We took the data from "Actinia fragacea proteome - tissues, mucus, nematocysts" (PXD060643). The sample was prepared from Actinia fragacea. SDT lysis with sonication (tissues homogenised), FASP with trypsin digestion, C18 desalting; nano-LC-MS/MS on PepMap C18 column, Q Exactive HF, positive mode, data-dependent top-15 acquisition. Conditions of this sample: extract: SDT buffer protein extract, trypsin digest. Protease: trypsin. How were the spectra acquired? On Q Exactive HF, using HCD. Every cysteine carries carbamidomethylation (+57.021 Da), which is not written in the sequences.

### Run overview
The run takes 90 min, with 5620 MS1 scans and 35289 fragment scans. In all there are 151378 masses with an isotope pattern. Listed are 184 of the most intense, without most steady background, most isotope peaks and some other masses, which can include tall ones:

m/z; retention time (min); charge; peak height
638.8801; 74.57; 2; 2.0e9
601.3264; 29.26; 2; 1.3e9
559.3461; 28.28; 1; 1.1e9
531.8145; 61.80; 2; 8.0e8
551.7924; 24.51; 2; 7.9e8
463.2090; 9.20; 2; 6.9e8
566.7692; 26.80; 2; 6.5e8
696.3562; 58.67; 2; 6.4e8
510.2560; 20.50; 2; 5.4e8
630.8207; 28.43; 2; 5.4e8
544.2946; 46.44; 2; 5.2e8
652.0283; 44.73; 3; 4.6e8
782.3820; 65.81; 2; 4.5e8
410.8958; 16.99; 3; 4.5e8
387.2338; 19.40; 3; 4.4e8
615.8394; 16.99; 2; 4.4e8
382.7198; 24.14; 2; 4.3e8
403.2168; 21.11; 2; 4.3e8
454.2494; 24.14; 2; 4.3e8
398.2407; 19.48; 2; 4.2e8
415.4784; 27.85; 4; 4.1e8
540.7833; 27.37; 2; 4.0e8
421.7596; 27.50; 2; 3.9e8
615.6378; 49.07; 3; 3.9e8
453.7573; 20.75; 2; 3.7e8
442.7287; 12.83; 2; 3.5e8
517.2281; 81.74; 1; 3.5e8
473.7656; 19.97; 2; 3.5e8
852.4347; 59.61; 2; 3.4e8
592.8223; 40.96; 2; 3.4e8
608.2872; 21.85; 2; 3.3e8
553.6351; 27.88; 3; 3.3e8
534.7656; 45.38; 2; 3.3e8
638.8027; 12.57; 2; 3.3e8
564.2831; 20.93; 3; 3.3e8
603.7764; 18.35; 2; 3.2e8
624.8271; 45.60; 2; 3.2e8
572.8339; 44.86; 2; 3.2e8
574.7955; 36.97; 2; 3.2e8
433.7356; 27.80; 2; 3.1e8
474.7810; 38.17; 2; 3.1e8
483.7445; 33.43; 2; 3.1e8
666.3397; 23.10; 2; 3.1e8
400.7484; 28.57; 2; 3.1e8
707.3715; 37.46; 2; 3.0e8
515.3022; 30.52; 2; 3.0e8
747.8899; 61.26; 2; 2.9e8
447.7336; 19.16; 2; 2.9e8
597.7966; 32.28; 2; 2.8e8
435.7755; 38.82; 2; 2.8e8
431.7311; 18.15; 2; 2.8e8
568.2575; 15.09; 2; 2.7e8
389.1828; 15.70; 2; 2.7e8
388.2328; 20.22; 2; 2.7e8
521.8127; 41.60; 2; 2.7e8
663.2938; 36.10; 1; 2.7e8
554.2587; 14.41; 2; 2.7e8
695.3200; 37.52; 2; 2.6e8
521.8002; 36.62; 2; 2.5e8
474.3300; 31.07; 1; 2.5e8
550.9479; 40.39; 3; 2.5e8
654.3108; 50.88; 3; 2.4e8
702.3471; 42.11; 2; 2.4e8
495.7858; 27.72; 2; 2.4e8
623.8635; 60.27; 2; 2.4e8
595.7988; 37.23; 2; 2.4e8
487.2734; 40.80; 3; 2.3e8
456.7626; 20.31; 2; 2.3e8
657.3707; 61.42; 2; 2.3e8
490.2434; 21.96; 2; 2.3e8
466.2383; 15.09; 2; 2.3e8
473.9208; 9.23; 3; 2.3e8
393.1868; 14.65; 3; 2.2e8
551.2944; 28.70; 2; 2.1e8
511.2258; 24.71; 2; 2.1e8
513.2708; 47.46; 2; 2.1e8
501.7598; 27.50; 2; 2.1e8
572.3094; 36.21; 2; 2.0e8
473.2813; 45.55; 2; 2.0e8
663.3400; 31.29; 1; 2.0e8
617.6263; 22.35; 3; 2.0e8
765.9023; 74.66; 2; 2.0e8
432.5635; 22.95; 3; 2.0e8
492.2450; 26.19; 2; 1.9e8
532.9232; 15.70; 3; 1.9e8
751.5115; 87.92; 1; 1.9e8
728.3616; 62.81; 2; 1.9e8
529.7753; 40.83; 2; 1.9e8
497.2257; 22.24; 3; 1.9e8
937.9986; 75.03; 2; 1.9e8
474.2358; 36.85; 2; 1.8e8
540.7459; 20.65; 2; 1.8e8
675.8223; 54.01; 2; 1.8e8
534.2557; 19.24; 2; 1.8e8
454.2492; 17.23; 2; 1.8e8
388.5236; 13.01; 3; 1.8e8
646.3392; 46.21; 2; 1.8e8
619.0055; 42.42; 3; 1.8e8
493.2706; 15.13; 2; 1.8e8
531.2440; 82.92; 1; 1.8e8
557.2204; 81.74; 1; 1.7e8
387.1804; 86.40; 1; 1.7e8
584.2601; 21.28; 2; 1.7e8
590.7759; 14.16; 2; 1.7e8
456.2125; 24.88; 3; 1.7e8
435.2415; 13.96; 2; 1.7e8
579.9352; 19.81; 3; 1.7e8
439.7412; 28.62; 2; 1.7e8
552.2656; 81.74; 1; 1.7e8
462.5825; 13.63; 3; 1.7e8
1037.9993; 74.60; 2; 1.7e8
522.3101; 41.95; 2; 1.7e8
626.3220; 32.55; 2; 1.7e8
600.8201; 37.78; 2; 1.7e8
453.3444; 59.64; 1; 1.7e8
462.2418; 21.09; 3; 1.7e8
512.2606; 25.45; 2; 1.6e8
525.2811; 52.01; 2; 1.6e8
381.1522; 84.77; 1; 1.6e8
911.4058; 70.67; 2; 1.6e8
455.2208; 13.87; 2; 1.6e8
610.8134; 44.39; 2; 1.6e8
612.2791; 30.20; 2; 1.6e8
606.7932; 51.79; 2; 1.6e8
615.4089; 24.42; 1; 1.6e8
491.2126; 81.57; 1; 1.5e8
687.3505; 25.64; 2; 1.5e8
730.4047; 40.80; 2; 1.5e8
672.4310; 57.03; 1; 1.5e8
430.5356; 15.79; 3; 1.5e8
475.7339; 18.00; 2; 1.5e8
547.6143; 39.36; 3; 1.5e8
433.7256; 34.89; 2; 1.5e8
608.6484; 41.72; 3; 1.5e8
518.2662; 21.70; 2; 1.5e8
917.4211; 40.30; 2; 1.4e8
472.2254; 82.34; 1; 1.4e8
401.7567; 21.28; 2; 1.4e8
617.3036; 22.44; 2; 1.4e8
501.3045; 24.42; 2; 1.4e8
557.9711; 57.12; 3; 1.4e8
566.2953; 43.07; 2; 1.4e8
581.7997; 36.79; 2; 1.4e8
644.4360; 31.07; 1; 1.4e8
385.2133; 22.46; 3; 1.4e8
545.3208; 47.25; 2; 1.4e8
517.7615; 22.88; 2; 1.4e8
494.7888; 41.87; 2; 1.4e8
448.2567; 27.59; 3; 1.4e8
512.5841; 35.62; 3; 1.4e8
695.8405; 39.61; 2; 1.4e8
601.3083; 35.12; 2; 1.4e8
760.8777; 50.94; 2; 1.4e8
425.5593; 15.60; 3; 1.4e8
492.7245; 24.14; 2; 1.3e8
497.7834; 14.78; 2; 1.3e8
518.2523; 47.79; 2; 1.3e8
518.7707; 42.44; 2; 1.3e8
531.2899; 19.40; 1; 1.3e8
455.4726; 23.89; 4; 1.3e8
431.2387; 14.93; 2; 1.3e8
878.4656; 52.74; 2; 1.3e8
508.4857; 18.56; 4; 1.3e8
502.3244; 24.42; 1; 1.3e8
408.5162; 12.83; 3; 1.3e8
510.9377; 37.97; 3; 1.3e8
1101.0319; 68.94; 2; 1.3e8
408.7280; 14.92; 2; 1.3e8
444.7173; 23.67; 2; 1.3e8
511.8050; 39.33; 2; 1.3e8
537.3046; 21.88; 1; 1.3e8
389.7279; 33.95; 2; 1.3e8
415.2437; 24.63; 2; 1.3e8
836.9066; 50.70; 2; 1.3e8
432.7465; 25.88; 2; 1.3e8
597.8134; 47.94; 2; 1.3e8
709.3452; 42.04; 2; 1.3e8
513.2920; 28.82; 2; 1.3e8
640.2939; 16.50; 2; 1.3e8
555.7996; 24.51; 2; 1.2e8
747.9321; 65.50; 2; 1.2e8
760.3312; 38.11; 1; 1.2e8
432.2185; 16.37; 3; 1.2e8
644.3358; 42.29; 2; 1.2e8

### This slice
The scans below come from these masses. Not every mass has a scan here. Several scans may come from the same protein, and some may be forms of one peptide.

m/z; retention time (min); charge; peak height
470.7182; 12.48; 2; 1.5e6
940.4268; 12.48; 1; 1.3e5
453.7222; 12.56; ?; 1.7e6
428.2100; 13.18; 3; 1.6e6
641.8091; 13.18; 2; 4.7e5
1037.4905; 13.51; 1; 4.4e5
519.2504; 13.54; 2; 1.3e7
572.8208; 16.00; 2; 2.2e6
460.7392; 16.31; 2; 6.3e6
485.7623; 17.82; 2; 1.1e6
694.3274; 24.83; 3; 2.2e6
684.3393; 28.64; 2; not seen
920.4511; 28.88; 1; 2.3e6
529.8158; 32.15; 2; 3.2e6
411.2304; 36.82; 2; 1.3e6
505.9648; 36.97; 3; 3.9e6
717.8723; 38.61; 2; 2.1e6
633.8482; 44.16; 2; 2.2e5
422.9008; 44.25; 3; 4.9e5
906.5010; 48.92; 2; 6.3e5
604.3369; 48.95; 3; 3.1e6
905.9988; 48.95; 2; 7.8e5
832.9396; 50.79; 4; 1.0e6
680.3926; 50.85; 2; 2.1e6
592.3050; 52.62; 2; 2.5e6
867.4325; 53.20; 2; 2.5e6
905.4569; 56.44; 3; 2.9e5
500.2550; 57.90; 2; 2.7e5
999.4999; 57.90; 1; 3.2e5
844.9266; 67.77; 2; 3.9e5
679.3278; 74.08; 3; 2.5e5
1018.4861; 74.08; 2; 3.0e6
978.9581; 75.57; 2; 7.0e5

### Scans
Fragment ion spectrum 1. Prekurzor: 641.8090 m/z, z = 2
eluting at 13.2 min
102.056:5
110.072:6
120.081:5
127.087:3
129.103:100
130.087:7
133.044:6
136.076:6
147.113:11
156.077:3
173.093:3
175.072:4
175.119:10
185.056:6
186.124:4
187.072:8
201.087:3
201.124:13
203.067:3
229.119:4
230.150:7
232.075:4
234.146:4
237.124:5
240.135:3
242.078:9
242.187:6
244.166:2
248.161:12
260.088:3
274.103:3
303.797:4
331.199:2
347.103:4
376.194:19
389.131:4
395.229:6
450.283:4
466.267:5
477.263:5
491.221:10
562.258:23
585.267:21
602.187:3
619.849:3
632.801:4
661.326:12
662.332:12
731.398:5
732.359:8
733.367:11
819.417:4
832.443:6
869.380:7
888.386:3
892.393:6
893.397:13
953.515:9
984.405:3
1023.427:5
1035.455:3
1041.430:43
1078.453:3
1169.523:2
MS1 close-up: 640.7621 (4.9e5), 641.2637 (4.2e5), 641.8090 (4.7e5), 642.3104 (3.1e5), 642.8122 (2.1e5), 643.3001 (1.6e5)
Fragment matches: E immonium (102.056) | F immonium (120.081) | y1-H2O (129.103) | y1-NH3 (130.087) | C(cam) immonium (133.044) | y1 (147.113) | y2-H2O (230.150) | b2 (242.187) | y2 (248.161) | y3 (395.229) | y4 (466.267) | y10++ (585.267) | prec-H2O++ (632.801) | y7 (869.380) | b8 (888.386) | y8 (984.405) | y9-H2O (1023.427) | b9 (1035.455) | y9 (1041.430) | y10 (1169.523)
Proposed peptide: LKGDCNEAFTK
Certainty: 0.99

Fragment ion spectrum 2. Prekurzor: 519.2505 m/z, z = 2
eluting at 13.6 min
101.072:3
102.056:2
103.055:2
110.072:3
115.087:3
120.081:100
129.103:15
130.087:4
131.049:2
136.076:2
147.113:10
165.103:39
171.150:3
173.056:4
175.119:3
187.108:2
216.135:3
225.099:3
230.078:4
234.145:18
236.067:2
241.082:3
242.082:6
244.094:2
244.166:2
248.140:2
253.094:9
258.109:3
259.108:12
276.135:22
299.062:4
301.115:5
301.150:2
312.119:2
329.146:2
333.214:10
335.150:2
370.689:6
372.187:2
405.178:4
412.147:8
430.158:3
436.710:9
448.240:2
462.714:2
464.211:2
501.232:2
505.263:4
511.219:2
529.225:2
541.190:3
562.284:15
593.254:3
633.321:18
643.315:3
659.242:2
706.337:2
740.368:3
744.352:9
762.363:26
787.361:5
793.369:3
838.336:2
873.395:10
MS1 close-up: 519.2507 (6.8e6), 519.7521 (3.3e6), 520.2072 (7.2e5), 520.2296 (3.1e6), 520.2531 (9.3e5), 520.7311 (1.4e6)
Fragment matches: Q immonium (101.072) | E immonium (102.056) | F immonium (120.081) | y1-H2O (129.103) | y1-NH3 (130.087) | y1 (147.113) | GD internal (173.056) | VS internal (187.108) | y2-H2O (216.135) | GGD internal (230.078) | y2 (234.145) | a2 (248.140) | QE internal (258.109) | b2-NH3 (259.108) | b2 (276.135) | AGGD internal (301.115) | QEA internal (329.146) | y3 (333.214) | b3 (405.178) | y9-H2O++ (436.710) | y4 (448.240) | y5 (505.263) | y6 (562.284) | y7 (633.321) | y8-H2O (744.352) | y8 (762.363) | y9-NH3 (873.395)
Proposed peptide: FQEAGGDVSK
Certainty: 0.99

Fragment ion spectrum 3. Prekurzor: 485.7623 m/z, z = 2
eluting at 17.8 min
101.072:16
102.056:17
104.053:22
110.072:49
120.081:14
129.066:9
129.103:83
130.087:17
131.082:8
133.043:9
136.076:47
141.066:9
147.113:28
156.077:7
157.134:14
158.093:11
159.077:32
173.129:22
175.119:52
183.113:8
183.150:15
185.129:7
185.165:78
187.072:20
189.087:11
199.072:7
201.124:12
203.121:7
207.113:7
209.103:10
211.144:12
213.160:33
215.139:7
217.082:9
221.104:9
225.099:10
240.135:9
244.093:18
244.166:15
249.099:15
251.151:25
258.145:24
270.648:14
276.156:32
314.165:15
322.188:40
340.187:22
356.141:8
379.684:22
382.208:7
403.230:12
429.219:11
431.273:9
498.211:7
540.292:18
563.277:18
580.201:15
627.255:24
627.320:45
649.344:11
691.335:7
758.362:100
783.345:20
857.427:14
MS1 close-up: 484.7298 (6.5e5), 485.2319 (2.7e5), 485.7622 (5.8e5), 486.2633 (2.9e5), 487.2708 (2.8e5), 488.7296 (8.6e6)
Fragment matches: M immonium (104.053) | H immonium (110.072) | y1-NH3 (158.093) | y1 (175.119) | a2 (185.165) | b2 (213.160) | y4++ (270.648) | y5++ (314.165) | MSH internal (356.141) | y6++ (379.684) | y3 (403.230) | y7++ (429.219) | y4 (540.292) | y5 (627.320) | y6 (758.362) | y7 (857.427)
Proposed peptide: LVMSHLDR
Certainty: 0.99

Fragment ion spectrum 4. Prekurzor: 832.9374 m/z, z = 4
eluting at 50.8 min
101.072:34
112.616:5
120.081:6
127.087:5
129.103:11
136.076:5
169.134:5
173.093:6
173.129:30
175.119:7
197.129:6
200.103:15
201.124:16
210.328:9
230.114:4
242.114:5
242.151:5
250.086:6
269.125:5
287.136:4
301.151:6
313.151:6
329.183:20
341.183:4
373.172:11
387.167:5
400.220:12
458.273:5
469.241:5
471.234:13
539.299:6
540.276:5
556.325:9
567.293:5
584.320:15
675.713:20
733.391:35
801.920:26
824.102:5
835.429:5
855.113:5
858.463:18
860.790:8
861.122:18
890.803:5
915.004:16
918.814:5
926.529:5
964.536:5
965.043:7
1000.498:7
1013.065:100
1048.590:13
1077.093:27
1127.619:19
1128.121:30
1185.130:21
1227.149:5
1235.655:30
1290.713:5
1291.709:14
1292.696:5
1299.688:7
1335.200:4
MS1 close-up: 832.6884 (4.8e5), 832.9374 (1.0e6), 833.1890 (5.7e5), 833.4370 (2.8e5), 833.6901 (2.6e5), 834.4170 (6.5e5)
Fragment matches: Q immonium (101.072) | PV-CO internal (169.134) | AT internal (173.093) | a2 (173.129) | y1 (175.119) | PV internal (197.129) | QA internal (200.103) | b2 (201.124) | QT internal (230.114) | LQ internal (242.151) | QAS-H2O internal (269.125) | QAS internal (287.136) | TAQ internal (301.151) | b3 (329.183) | b4 (400.220) | b5-H2O (469.241) | b6-H2O (540.276) | y18+++ (675.713) | y13++ (733.391) | y14++ (801.920) | y23+++ (824.102) | y15++ (858.463) | y16++ (915.004) | y8 (926.529) | y17++ (964.536) | y17++ isotope (965.043) | b21-NH3++ (1000.498) | y18++ (1013.065) | y19++ (1048.590) | y20++ (1077.093) | y21++ (1127.619) | y21++ isotope (1128.121) | y22++ (1185.130) | y23-NH3++ (1227.149) | y23++ (1235.655) | y24++ (1299.688) | y25++ (1335.200)
Proposed peptide: SLQASATAQTDTGAPVIIHPGRNDEAPIEIVR selected as M+1
Certainty: 0.98

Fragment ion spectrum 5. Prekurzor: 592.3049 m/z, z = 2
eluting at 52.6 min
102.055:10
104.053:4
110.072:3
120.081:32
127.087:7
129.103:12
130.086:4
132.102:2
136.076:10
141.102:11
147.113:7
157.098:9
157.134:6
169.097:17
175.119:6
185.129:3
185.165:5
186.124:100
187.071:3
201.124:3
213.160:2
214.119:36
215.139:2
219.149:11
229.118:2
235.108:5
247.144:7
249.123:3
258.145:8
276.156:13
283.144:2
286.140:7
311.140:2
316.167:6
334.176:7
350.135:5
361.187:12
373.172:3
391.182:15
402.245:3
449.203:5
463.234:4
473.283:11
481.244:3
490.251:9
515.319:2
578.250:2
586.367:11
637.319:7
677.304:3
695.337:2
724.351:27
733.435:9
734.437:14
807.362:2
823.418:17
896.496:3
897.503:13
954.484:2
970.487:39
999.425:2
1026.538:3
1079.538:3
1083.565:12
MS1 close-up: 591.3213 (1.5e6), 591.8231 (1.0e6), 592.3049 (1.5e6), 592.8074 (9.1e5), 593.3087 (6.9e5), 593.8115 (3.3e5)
Fragment matches: E immonium (102.055) | F immonium (120.081) | y1-H2O (129.103) | y1-NH3 (130.086) | y1 (147.113) | a2 (186.124) | b2 (214.119) | VF-CO internal (219.149) | SF internal (235.108) | VF internal (247.144) | y2-H2O (258.145) | y2 (276.156) | FVS-H2O internal (316.167) | FVS internal (334.176) | b3 (361.187) | y3-H2O (373.172) | y3 (391.182) | SFVD internal (449.203) | FVSF internal (481.244) | y4 (490.251) | y5 (637.319) | y6 (724.351) | y7 (823.418) | y8 (970.487)
Proposed peptide: NVFVSFVDEK
Certainty: 0.99

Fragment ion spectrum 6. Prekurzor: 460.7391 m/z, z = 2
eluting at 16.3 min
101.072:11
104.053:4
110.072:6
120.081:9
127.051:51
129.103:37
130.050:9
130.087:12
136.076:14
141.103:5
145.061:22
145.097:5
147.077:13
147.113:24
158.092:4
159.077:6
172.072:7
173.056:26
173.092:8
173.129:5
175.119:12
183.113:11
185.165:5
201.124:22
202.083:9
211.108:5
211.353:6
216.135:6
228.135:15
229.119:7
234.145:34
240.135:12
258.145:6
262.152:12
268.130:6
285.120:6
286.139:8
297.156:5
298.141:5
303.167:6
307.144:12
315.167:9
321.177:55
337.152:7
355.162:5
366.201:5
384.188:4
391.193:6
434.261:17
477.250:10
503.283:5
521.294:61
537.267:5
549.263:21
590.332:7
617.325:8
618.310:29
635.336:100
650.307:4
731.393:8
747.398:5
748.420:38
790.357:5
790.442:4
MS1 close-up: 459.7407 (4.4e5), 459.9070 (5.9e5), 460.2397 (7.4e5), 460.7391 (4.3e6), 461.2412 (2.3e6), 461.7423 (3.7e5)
Fragment matches: y1-H2O (129.103) | y1-NH3 (130.087) | a2 (145.061) | y1 (147.113) | b2 (173.056) | SL-CO internal (173.129) | SL-H2O internal (183.113) | SL internal (201.124) | NS internal (202.083) | y2-H2O (216.135) | LN internal (228.135) | DL internal (229.119) | y2 (234.145) | a3 (258.145) | b3-H2O (268.130) | b3 (286.139) | LNS-H2O internal (297.156) | y3-H2O (303.167) | LNS internal (315.167) | y3 (321.177) | y7-NH3++ (366.201) | y4 (434.261) | y5-H2O (503.283) | y5 (521.294) | y6-H2O (617.325) | y6-NH3 (618.310) | y6 (635.336) | y7-NH3 (731.393) | y7 (748.420)
Proposed peptide: GDLNSLSSK
Certainty: 0.99

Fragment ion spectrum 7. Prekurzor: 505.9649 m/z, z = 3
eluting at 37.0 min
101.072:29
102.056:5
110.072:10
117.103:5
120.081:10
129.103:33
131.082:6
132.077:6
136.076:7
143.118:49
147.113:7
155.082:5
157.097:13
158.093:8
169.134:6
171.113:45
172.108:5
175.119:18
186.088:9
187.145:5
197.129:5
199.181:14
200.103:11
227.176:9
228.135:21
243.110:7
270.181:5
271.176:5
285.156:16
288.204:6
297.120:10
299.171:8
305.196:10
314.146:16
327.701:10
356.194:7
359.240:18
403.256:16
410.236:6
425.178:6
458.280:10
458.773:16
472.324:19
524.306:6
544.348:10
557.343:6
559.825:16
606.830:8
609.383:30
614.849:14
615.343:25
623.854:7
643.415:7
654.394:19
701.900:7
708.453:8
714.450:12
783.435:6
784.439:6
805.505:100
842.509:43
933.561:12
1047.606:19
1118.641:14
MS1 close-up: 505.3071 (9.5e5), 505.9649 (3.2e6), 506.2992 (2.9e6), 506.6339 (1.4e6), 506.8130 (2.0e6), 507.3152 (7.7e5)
Fragment matches: Q immonium (101.072) | H immonium (110.072) | GV-CO internal (129.103) | a2 (143.118) | GV internal (157.097) | y1-NH3 (158.093) | PV-CO internal (169.134) | b2 (171.113) | QA-CO internal (172.108) | y1 (175.119) | AN internal (186.088) | PV internal (197.129) | QA internal (200.103) | NQ internal (243.110) | b3 (270.181) | y2-NH3 (271.176) | GVQ internal (285.156) | y2 (288.204) | y5++ (305.196) | QAN internal (314.146) | GVQA internal (356.194) | y3 (359.240) | y7++ (403.256) | y8-NH3++ (458.773) | y4 (472.324) | y9++ (524.306) | y10++ (559.825) | y5 (609.383) | b12++ (614.849) | y11-NH3++ (615.343) | y11++ (623.854) | y13++ (701.900) | y6 (708.453) | y7 (805.505) | y8 (933.561) | y9 (1047.606) | y10 (1118.641)
Proposed peptide: IGVQANQPVHIALR
Certainty: 0.99
Another precursor seems to contribute: AVGAAVANLVK, charge 2, m/z 506.81; its peaks: y1 (147.113) | b3 (228.135) | b4 (299.171) | y5 (544.348) | y6 (643.415) | y7 (714.450) | y9 (842.509)

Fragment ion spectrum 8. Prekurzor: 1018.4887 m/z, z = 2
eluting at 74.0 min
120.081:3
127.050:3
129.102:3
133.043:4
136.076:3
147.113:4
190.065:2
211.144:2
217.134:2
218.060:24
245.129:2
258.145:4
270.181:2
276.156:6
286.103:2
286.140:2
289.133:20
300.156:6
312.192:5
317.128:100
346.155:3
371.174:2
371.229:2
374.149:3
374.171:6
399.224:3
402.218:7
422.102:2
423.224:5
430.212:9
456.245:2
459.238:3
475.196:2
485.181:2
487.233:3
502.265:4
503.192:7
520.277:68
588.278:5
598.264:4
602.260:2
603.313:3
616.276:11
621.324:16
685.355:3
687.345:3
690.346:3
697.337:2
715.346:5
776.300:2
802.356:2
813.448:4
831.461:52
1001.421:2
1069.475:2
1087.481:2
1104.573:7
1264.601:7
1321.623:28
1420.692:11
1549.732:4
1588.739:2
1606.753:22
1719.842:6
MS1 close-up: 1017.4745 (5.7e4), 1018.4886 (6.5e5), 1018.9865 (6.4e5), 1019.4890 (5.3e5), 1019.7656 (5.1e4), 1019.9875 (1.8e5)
Fragment matches: F immonium (120.081) | y1-H2O (129.102) | a1 (133.043) | y1 (147.113) | a2 (190.065) | PL internal (211.144) | PF-CO internal (217.134) | b2 (218.060) | PF internal (245.129) | y2-H2O (258.145) | GVI internal (270.181) | y2 (276.156) | GEV internal (286.140) | a3 (289.133) | IGE internal (300.156) | PLT internal (312.192) | b3 (317.128) | SWP internal (371.174) | PFE internal (374.171) | VIGE internal (399.224) | a4 (402.218) | y3 (423.224) | b4 (430.212) | a5 (459.238) | b5 (487.233) | y4-H2O (502.265) | y4 (520.277) | a6 (588.278) | b6-H2O (598.264) | y5-H2O (603.313) | b6 (616.276) | y5 (621.324) | PLTPFE internal (685.355) | a7 (687.345) | b7-H2O (697.337) | b7 (715.346) | y7-H2O (813.448) | y7 (831.461) | b10-H2O (1001.421) | y9 (1104.573) | y10 (1264.601) | y11 (1321.623) | y12 (1420.692) | y13 (1549.732) | y14-H2O (1588.739) | y14 (1606.753) | y15 (1719.842)
Proposed peptide: CGVIGEVGCSWPLTPFEK
Certainty: 0.99

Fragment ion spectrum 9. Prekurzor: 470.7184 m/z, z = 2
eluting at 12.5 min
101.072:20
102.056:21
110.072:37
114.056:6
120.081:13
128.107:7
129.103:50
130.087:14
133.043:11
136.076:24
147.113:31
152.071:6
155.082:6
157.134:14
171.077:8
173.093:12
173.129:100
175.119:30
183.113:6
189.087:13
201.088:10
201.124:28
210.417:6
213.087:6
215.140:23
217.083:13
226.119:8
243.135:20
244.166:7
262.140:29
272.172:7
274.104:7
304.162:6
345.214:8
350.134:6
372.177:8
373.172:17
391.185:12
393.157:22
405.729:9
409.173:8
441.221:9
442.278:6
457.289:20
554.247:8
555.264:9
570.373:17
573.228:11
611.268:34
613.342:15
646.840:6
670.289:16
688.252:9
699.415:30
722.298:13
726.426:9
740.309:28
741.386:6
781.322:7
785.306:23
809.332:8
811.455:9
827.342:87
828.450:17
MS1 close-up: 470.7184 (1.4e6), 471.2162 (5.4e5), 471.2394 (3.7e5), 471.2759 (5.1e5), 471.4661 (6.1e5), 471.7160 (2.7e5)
Fragment matches: E immonium (102.056) | y1-H2O (129.103) | y1-NH3 (130.087) | Y immonium (136.076) | y1 (147.113) | a2 (173.129) | b2-H2O (183.113) | SE-CO internal (189.087) | b2 (201.124) | SE internal (217.083) | y2 (262.140) | SEG internal (274.104) | EGY internal (350.134) | y3-H2O (373.172) | y3 (391.185) | y4 (554.247) | y5 (611.268) | y6-H2O (722.298) | y6 (740.309) | y7-H2O (809.332) | y7 (827.342)
Proposed peptide: ISEGYEDK
Certainty: 0.99

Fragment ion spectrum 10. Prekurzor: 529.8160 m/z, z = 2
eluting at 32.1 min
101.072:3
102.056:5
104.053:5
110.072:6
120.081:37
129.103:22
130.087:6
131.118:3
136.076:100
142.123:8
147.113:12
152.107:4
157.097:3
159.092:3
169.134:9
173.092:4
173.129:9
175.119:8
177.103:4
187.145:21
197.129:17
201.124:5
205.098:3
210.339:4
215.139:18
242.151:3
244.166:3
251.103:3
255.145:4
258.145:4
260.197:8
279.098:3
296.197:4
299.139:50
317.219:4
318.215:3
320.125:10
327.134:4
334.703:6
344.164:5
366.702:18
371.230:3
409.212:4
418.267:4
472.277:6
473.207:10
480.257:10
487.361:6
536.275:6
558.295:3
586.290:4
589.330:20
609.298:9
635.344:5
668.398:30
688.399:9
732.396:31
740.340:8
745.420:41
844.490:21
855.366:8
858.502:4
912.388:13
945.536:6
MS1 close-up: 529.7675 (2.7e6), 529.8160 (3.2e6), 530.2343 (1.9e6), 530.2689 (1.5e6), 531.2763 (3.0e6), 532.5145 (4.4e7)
Fragment matches: y1-H2O (129.103) | y1-NH3 (130.087) | y1 (147.113) | a2 (187.145) | b2-H2O (197.129) | b2 (215.139) | y5-NH3++ (258.145) | y2 (260.197) | b3-H2O (296.197) | y3 (317.219) | b4 (371.230) | y4 (418.267) | y6 (589.330) | y7 (688.399) | y8 (745.420) | y9 (844.490) | y10 (945.536)
Proposed peptide: LTVGVGNTGIK
Certainty: 0.99

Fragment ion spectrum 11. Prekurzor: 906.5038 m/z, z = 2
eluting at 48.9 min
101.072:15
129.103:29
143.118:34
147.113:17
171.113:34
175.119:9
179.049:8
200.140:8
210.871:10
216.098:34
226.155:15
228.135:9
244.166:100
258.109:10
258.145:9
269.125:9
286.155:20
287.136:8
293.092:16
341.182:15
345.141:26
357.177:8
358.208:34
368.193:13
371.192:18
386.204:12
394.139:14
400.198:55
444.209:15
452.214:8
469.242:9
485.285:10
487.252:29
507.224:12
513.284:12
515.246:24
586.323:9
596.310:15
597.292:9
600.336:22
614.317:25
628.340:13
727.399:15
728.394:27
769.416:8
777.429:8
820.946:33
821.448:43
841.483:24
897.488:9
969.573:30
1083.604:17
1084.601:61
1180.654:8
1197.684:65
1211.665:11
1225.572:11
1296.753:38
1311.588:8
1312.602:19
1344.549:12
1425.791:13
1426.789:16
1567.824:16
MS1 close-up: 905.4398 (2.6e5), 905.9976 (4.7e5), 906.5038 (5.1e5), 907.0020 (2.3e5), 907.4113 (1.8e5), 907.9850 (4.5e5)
Fragment matches: Q immonium (101.072) | y1-H2O (129.103) | a2 (143.118) | y1 (147.113) | b2 (171.113) | SQ internal (216.098) | y2-H2O (226.155) | y2 (244.166) | QE internal (258.109) | b3 (258.145) | y3-NH3 (341.182) | SQE internal (345.141) | QEV internal (357.177) | y3 (358.208) | b4-H2O (368.193) | QIE internal (371.192) | b4 (386.204) | SQEV internal (444.209) | y4-H2O (469.242) | y8++ (485.285) | y4 (487.252) | b5 (515.246) | a6 (586.323) | b6-H2O (596.310) | b6-NH3 (597.292) | y5 (600.336) | b6 (614.317) | b7 (727.399) | y6 (728.394) | y13++ (777.429) | y14++ (820.946) | y14++ isotope (821.448) | y7 (841.483) | prec-NH3++ (897.488) | y8 (969.573) | b10 (1083.604) | y9 (1084.601) | y10-NH3 (1180.654) | y10 (1197.684) | b11 (1211.665) | y11 (1296.753) | y12 (1425.791) | y12 isotope (1426.789) | b14 (1567.824)
Proposed peptide: GISQEVIDKIQIENPK selected as M+1
Certainty: 0.99

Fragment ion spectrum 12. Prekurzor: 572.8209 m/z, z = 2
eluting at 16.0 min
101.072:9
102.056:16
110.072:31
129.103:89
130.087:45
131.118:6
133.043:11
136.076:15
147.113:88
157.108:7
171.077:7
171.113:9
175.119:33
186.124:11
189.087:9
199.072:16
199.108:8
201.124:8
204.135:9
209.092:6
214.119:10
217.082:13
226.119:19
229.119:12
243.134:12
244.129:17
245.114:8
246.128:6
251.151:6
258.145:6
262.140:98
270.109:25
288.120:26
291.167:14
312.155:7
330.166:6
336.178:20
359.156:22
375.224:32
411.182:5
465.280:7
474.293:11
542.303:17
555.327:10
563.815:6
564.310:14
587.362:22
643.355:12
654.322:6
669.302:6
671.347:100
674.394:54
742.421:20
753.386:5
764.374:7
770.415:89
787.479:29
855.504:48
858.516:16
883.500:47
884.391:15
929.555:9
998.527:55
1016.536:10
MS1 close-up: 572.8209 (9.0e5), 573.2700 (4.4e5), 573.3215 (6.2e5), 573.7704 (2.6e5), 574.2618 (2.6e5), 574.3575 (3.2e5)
Fragment matches: Q immonium (101.072) | E immonium (102.056) | y1-H2O (129.103) | y1-NH3 (130.087) | y1 (147.113) | GI internal (171.113) | IS internal (201.124) | EV internal (229.119) | y2-H2O (244.129) | y2-NH3 (245.114) | GIS internal (258.145) | y2 (262.140) | b6++ (336.178) | y3 (375.224) | y4 (474.293) | b5 (542.303) | prec-H2O++ (563.815) | prec-NH3++ (564.310) | a6 (643.355) | b6-NH3 (654.322) | b6 (671.347) | a7 (742.421) | b7-NH3 (753.386) | b7 (770.415) | a8 (855.504) | b8 (883.500) | b9 (998.527)
Proposed peptide: RGISQEVIDK
Certainty: 0.99

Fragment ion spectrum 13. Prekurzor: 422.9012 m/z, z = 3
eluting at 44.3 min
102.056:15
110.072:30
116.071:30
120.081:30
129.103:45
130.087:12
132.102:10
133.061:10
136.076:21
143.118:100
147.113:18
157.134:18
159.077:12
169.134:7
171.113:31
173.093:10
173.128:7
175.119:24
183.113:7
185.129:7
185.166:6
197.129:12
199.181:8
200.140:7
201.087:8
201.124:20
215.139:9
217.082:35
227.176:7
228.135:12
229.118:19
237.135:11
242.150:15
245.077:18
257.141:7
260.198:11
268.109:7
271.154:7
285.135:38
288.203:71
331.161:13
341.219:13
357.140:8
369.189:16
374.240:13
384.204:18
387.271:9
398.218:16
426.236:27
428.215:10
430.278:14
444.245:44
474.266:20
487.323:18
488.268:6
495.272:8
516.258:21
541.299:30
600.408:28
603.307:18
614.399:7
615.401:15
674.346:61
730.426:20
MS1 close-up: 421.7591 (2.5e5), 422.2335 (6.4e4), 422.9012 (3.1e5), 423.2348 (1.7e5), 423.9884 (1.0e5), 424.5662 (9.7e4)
Fragment matches: H immonium (110.072) | F immonium (120.081) | y1 (133.061) | b5++ (271.154) | b3 (331.161) | y3 (369.189) | b4-H2O (426.236) | b4 (444.245) | y4 (516.258) | b5 (541.299)
Proposed peptide: SDKLPPIFHVN
Certainty: 0.99

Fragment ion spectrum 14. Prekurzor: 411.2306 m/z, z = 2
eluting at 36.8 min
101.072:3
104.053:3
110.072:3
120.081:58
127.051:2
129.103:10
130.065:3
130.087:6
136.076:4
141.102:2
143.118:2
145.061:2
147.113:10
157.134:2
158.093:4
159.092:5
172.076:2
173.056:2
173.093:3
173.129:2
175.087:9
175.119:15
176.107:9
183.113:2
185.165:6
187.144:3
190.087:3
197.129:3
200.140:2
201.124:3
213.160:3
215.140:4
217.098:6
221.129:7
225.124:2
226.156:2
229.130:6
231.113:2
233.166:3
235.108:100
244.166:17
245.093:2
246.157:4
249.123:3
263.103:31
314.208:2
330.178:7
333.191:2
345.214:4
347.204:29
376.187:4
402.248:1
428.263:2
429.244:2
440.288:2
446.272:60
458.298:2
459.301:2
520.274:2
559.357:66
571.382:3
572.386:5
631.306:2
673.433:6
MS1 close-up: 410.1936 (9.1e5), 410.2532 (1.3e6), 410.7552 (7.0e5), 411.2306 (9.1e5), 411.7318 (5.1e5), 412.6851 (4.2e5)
Fragment matches: F immonium (120.081) | y1-NH3 (158.093) | TA internal (173.093) | VT-CO internal (173.129) | y1 (175.119) | VT-H2O internal (183.113) | LV-CO internal (185.165) | VT internal (201.124) | LV internal (213.160) | y2-NH3 (229.130) | a2 (235.108) | b2-H2O (245.093) | y2 (246.157) | b2 (263.103) | LVT internal (314.208) | y3-NH3 (330.178) | y3 (347.204) | b3 (376.187) | y4-H2O (428.263) | y4-NH3 (429.244) | y4 (446.272) | y5 (559.357)
Proposed peptide: DFLVTAR
Certainty: 0.99

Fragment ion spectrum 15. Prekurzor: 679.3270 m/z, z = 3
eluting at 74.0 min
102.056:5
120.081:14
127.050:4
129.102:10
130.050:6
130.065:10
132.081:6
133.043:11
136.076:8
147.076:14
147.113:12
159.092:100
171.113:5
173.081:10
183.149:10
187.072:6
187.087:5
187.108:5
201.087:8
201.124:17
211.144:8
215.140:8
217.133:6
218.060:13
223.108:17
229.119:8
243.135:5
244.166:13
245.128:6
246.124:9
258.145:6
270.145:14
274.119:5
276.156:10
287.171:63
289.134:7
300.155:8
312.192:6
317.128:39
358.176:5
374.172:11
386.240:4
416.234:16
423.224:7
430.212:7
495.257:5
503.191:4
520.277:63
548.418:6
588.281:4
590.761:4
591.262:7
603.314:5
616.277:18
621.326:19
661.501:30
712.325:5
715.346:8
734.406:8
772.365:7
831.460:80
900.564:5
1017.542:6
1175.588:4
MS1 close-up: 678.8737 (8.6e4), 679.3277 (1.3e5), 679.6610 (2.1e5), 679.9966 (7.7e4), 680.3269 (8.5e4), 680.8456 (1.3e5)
The same neutral mass as scan 8, in a different charge state and at about the same time. Recurring here: that scan's b6, b7, y1, y2, y3, y4, y5 and y7.
Fragment matches: E immonium (102.056) | F immonium (120.081) | y1-H2O (129.102) | a1 (133.043) | y1 (147.113) | W immonium (159.092) | IG internal (171.113) | PL-CO internal (183.149) | GE internal (187.072) | EV-CO internal (201.124) | PL internal (211.144) | LT internal (215.140) | PF-CO internal (217.133) | b2 (218.060) | EV internal (229.119) | PF internal (245.128) | SW-CO internal (246.124) | y2-H2O (258.145) | SW internal (274.119) | y2 (276.156) | a3 (289.134) | IGE internal (300.155) | PLT internal (312.192) | b3 (317.128) | PFE internal (374.172) | y7++ (416.234) | y3 (423.224) | b4 (430.212) | y4 (520.277) | a6 (588.281) | y5-H2O (603.314) | b6 (616.277) | y5 (621.326) | b7 (715.346) | y6 (734.406) | b8 (772.365) | y7 (831.460) | y8 (1017.542)
Proposed peptide: CGVIGEVGCSWPLTPFEK
Certainty: 0.99

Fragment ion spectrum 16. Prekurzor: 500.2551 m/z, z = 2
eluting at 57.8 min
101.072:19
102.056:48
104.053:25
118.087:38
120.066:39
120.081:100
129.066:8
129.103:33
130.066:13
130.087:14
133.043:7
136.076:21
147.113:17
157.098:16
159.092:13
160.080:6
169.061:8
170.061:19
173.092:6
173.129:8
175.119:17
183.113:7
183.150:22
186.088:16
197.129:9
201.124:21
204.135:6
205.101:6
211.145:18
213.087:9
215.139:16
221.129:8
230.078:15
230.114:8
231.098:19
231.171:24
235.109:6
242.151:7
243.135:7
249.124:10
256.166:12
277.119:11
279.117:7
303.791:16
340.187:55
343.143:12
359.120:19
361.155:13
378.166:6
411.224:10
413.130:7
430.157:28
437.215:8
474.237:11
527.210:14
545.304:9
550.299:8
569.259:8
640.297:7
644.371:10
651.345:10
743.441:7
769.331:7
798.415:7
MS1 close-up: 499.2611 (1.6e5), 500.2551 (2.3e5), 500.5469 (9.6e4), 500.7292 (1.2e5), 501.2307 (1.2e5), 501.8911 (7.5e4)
Fragment matches: E immonium (102.056) | y1 (118.087) | b2 (230.078) | y2 (231.171) | b3 (359.120) | b4-NH3 (413.130) | b4 (430.157) | b5 (527.210) | b6 (640.297) | b7 (769.331)
Proposed peptide: NDEAPIEIV
Certainty: 0.99

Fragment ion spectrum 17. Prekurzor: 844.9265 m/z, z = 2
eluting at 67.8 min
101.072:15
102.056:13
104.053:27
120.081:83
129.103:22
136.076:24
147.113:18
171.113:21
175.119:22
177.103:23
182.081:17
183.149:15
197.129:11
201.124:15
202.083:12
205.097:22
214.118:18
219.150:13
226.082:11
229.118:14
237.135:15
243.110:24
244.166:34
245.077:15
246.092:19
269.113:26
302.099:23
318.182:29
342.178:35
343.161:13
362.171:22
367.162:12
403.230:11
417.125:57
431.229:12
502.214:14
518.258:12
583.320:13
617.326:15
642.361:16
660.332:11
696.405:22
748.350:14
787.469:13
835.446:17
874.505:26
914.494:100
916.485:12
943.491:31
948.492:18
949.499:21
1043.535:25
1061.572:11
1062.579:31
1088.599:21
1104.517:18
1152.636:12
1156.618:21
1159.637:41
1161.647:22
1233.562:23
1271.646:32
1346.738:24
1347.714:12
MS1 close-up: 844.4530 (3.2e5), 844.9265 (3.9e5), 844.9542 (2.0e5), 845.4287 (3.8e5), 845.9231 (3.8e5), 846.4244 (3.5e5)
Fragment matches: E immonium (102.056) | y1-H2O (129.103) | Y immonium (136.076) | y1 (147.113) | y2 (244.166) | b3 (302.099) | b4 (417.125) | y7 (787.469) | y8 (874.505) | y10 (1088.599) | y11 (1159.637)
Proposed peptide: DGEDLADVSPIGYIPK
Certainty: 0.99

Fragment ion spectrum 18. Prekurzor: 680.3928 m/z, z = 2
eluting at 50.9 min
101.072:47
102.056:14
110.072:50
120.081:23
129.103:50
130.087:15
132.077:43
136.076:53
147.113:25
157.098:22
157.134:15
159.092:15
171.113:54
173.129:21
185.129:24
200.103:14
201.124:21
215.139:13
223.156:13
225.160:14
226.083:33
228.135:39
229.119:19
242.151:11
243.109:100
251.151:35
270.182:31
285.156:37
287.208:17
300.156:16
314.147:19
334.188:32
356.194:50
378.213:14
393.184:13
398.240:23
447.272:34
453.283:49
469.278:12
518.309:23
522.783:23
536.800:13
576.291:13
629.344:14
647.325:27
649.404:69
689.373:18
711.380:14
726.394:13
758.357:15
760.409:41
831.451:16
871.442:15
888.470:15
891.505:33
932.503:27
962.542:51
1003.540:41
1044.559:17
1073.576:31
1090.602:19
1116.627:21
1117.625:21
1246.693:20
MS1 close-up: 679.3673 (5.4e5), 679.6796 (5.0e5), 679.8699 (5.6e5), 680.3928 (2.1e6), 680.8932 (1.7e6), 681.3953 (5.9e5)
Compared with scan 7, this peptide measures about 156.10 Da lighter. Recurring here: that scan's b2 and b3. Shifted by that mass: that scan's y5 to 453.283 (y4 here), y7 to 649.404 (y6 here), y9 to 891.505 (y8 here), y10 to 962.542 (y9 here).
Fragment matches: Q immonium (101.072) | H immonium (110.072) | b2 (171.113) | y2-H2O (185.129) | b3 (270.182) | GVQ internal (285.156) | QAN internal (314.147) | PVH internal (334.188) | GVQA internal (356.194) | b4 (398.240) | PVHI internal (447.272) | y4 (453.283) | b5 (469.278) | PVHIA internal (518.309) | b10++ (522.783) | y6 (649.404) | b7 (711.380) | y8 (891.505) | y9 (962.542) | b10 (1044.559) | y10-NH3 (1073.576) | y10 (1090.602) | y12 (1246.693)
Proposed peptide: IGVQANQPVHIAL
Certainty: 0.99

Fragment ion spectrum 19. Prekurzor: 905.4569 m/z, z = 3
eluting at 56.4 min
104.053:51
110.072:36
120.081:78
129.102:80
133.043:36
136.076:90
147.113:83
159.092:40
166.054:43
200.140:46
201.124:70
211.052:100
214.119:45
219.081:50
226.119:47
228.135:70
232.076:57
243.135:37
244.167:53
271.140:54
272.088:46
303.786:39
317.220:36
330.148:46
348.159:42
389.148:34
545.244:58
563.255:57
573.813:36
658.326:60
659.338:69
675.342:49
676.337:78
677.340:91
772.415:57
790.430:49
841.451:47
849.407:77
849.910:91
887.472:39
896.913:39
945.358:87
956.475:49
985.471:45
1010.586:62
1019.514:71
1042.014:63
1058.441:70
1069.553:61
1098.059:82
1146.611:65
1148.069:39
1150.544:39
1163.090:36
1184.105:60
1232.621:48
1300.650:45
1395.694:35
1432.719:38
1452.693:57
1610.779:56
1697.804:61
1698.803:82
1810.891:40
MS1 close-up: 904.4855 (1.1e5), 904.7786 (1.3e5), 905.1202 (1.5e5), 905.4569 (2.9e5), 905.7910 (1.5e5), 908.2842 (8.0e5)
Fragment matches: M immonium (104.053) | H immonium (110.072) | y1-H2O (129.102) | Y immonium (136.076) | y1 (147.113) | b2 (201.124) | GVN internal (271.140) | y3 (317.220) | b3-H2O (330.148) | b3 (348.159) | b7-H2O (658.326) | b7 (676.337) | b7 isotope (677.340) | y8 (841.451) | y16++ (849.407) | y16++ isotope (849.910) | y9 (956.475) | y19++ (1019.514) | y10 (1069.553) | y22++ (1148.069) | y11 (1232.621) | y25++ (1300.650) | y12 (1395.694) | y13 (1452.693) | y15 (1610.779) | y16 (1697.804) | y16 isotope (1698.803) | y17 (1810.891)
Proposed peptide: ISM[Oxidation]ATGVNIISGTGYYLDHTQSAAVK selected as M+1
Certainty: 0.98

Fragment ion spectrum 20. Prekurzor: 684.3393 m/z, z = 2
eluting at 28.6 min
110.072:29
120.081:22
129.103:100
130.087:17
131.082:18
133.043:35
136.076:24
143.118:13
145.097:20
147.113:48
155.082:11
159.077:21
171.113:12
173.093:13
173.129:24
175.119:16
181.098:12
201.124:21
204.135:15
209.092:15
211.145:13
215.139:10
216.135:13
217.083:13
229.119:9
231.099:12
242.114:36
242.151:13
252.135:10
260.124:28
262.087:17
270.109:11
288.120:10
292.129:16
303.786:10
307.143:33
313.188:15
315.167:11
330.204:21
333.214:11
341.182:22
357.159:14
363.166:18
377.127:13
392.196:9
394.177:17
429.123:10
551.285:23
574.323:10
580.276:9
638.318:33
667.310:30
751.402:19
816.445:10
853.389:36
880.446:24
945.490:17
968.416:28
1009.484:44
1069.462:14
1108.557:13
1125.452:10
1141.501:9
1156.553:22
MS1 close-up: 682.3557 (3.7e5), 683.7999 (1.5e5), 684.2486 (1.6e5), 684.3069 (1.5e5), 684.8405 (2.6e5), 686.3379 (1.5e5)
Fragment matches: y1-H2O (129.103) | y1-NH3 (130.087) | a2 (131.082) | y1 (147.113) | b2 (159.077) | b3-H2O (242.114) | b3 (260.124) | b4-H2O (341.182) | y5 (551.285) | y6-CH4SO (574.323) | y6 (638.318) | y7 (751.402) | y8-CH4SO (816.445) | y8 (880.446) | y9-CH4SO (945.490) | y9 (1009.484) | y10 (1108.557)
Proposed peptide: SATVEELSGTM[Oxidation]VK
Certainty: 0.99

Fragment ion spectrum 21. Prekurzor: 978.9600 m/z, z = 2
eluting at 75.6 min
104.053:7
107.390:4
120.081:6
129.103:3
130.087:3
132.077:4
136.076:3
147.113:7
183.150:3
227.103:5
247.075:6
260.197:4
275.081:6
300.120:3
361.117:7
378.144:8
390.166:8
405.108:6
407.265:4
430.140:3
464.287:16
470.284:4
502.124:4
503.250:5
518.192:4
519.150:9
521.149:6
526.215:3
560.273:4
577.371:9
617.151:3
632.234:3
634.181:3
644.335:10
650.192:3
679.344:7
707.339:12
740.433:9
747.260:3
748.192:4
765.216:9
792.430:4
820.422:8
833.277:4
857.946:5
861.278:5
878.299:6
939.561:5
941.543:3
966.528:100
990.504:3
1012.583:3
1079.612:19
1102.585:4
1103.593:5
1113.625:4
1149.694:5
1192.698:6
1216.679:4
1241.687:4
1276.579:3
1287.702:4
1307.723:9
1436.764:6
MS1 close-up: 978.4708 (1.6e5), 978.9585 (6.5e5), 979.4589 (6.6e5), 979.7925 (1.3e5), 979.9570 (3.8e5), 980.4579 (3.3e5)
Fragment matches: no assignments
Proposed peptide: no peptide assigned

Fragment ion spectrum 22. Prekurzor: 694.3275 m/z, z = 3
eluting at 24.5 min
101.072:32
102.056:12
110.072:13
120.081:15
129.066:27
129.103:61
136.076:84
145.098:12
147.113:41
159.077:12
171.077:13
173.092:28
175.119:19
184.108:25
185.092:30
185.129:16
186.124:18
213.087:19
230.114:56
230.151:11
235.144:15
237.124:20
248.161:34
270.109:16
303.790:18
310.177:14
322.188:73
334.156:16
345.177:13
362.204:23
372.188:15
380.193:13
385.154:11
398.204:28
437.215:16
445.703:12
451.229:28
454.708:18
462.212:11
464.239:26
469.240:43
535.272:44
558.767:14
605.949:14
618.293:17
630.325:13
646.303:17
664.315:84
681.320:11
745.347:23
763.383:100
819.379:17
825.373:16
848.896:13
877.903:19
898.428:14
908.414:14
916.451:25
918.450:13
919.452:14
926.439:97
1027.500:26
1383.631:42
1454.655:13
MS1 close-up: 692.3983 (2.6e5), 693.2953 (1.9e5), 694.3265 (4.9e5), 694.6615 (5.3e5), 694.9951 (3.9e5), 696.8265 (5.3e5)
Fragment matches: no assignments
Proposed peptide: unknown

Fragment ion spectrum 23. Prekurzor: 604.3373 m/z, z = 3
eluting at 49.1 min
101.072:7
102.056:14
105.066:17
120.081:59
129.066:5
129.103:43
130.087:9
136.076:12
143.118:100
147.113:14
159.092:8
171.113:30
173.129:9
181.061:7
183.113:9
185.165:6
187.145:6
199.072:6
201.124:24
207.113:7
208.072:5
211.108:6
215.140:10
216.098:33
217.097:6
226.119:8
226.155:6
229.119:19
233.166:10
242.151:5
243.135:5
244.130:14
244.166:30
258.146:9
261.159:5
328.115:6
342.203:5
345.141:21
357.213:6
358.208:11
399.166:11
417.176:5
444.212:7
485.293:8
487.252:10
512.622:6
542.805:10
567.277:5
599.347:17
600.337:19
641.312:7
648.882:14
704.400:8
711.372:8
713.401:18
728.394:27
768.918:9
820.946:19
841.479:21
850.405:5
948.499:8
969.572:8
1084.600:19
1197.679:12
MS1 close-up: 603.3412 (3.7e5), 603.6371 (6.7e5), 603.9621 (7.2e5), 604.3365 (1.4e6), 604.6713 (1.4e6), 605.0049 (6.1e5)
Fragment matches: Q immonium (101.072) | E immonium (102.056) | y1-H2O (129.103) | y1-NH3 (130.087) | a2 (143.118) | y1 (147.113) | b2 (171.113) | IS-CO internal (173.129) | IS-H2O internal (183.113) | IS internal (201.124) | EV-H2O internal (211.108) | IE-CO internal (215.140) | SQ internal (216.098) | y2-H2O (226.155) | EV internal (229.119) | IQ internal (242.151) | IE internal (243.135) | y4++ (244.130) | y2 (244.166) | b3 (258.146) | EVI internal (342.203) | SQE internal (345.141) | IDK internal (357.213) | y3 (358.208) | SQEV internal (444.212) | y8++ (485.293) | y4 (487.252) | y9++ (542.805) | y10++ (599.347) | y5 (600.337) | y11++ (648.882) | y12-H2O++ (704.400) | y6-NH3 (711.372) | y12++ (713.401) | y6 (728.394) | y13-NH3++ (768.918) | y14++ (820.946) | y7 (841.479) | y8 (969.572) | y9 (1084.600) | y10 (1197.679)
Proposed peptide: GISQEVIDKIQIENPK
Certainty: 0.99

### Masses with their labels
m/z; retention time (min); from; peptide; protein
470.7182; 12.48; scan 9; ISEGYEDK; Phosphotriesterase-related protein-like (A0A6P8H7Q8)
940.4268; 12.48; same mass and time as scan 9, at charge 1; ISEGYEDK; Phosphotriesterase-related protein-like (A0A6P8H7Q8)
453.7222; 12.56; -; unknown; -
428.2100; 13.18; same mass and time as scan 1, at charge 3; LKGDCNEAFTK; NADH dehydrogenase [ubiquinone] 1 alpha subcomplex subunit 8 (A0A6P8HVU3)
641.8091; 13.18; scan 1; LKGDCNEAFTK; NADH dehydrogenase [ubiquinone] 1 alpha subcomplex subunit 8 (A0A6P8HVU3)
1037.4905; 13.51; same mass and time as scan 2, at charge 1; FQEAGGDVSK; Phosphotriesterase-related protein-like (A0A6P8H7Q8)
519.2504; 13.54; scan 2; FQEAGGDVSK; Phosphotriesterase-related protein-like (A0A6P8H7Q8)
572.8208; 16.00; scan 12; RGISQEVIDK; Phosphotriesterase-related protein-like (A0A6P8H7Q8)
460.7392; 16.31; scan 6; GDLNSLSSK; phosphoenolpyruvate carboxykinase (GTP) (A0A6P8IMW7)
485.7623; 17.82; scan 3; LVMSHLDR; Phosphotriesterase-related protein-like (A0A6P8H7Q8)
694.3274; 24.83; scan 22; unknown; -
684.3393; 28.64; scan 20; SATVEELSGTM[Oxidation]VK; Phosphotriesterase-related protein-like (A0A6P8H7Q8)
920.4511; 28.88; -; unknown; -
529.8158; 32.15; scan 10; LTVGVGNTGIK; Phosphotriesterase-related protein-like (A0A6P8H7Q8)
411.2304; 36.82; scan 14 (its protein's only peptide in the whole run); DFLVTAR; Large ribosomal subunit protein eL38 (A0A6P8ID84) (rests on one peptide)
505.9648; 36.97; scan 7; IGVQANQPVHIALR; NADH dehydrogenase [ubiquinone] 1 alpha subcomplex subunit 8 (A0A6P8HVU3)
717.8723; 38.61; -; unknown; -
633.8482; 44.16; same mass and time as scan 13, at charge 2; SDKLPPIFHVN; phosphoenolpyruvate carboxykinase (GTP) (A0A6P8IMW7)
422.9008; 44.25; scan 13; SDKLPPIFHVN; phosphoenolpyruvate carboxykinase (GTP) (A0A6P8IMW7)
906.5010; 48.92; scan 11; GISQEVIDKIQIENPK selected as M+1; Phosphotriesterase-related protein-like (A0A6P8H7Q8)
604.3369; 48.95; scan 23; GISQEVIDKIQIENPK; Phosphotriesterase-related protein-like (A0A6P8H7Q8)
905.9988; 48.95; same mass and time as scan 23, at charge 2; GISQEVIDKIQIENPK; Phosphotriesterase-related protein-like (A0A6P8H7Q8)
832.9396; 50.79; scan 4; SLQASATAQTDTGAPVIIHPGRNDEAPIEIVR selected as M+1; Phosphotriesterase-related protein-like (A0A6P8H7Q8)
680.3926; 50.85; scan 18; IGVQANQPVHIAL; NADH dehydrogenase [ubiquinone] 1 alpha subcomplex subunit 8 (A0A6P8HVU3)
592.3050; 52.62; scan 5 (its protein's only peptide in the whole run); NVFVSFVDEK; Uncharacterized protein LOC116303930 (A0A6P8IR44) (rests on one peptide)
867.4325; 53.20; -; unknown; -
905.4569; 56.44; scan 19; ISM[Oxidation]ATGVNIISGTGYYLDHTQSAAVK selected as M+1; Phosphotriesterase-related protein-like (A0A6P8H7Q8)
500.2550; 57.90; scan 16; NDEAPIEIV; Phosphotriesterase-related protein-like (A0A6P8H7Q8)
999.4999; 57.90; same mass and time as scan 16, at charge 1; NDEAPIEIV; Phosphotriesterase-related protein-like (A0A6P8H7Q8)
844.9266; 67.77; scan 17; DGEDLADVSPIGYIPK; phosphoenolpyruvate carboxykinase (GTP) (A0A6P8IMW7)
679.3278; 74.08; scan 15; CGVIGEVGCSWPLTPFEK; Phosphotriesterase-related protein-like (A0A6P8H7Q8)
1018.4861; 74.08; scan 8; CGVIGEVGCSWPLTPFEK; Phosphotriesterase-related protein-like (A0A6P8H7Q8)
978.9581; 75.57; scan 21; unknown; -

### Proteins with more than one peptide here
- Scans 1, 7 and 18: 3 peptides of NADH dehydrogenase [ubiquinone] 1 alpha subcomplex subunit 8 (LOC116296624, A0A6P8HVU3, Actinia tenebrosa). These scans cover residues 74-84 and 114-127 of its 128 residues.
- Scans 2, 3, 4, 8, 9, 10, 11, 12, 15, 16, 19, 20 and 23: 11 peptides of Phosphotriesterase-related protein-like (LOC116288814, A0A6P8H7Q8, Actinia tenebrosa). These scans cover residues 114-152, 154-182, 184-215, 217-234, 286-293 and 328-344 of its 350 residues.
- Scans 6, 13 and 17: 3 peptides of phosphoenolpyruvate carboxykinase (GTP) (LOC116303070, A0A6P8IMW7, Actinia tenebrosa). These scans cover residues 39-47, 526-536 and 566-581 of its 644 residues.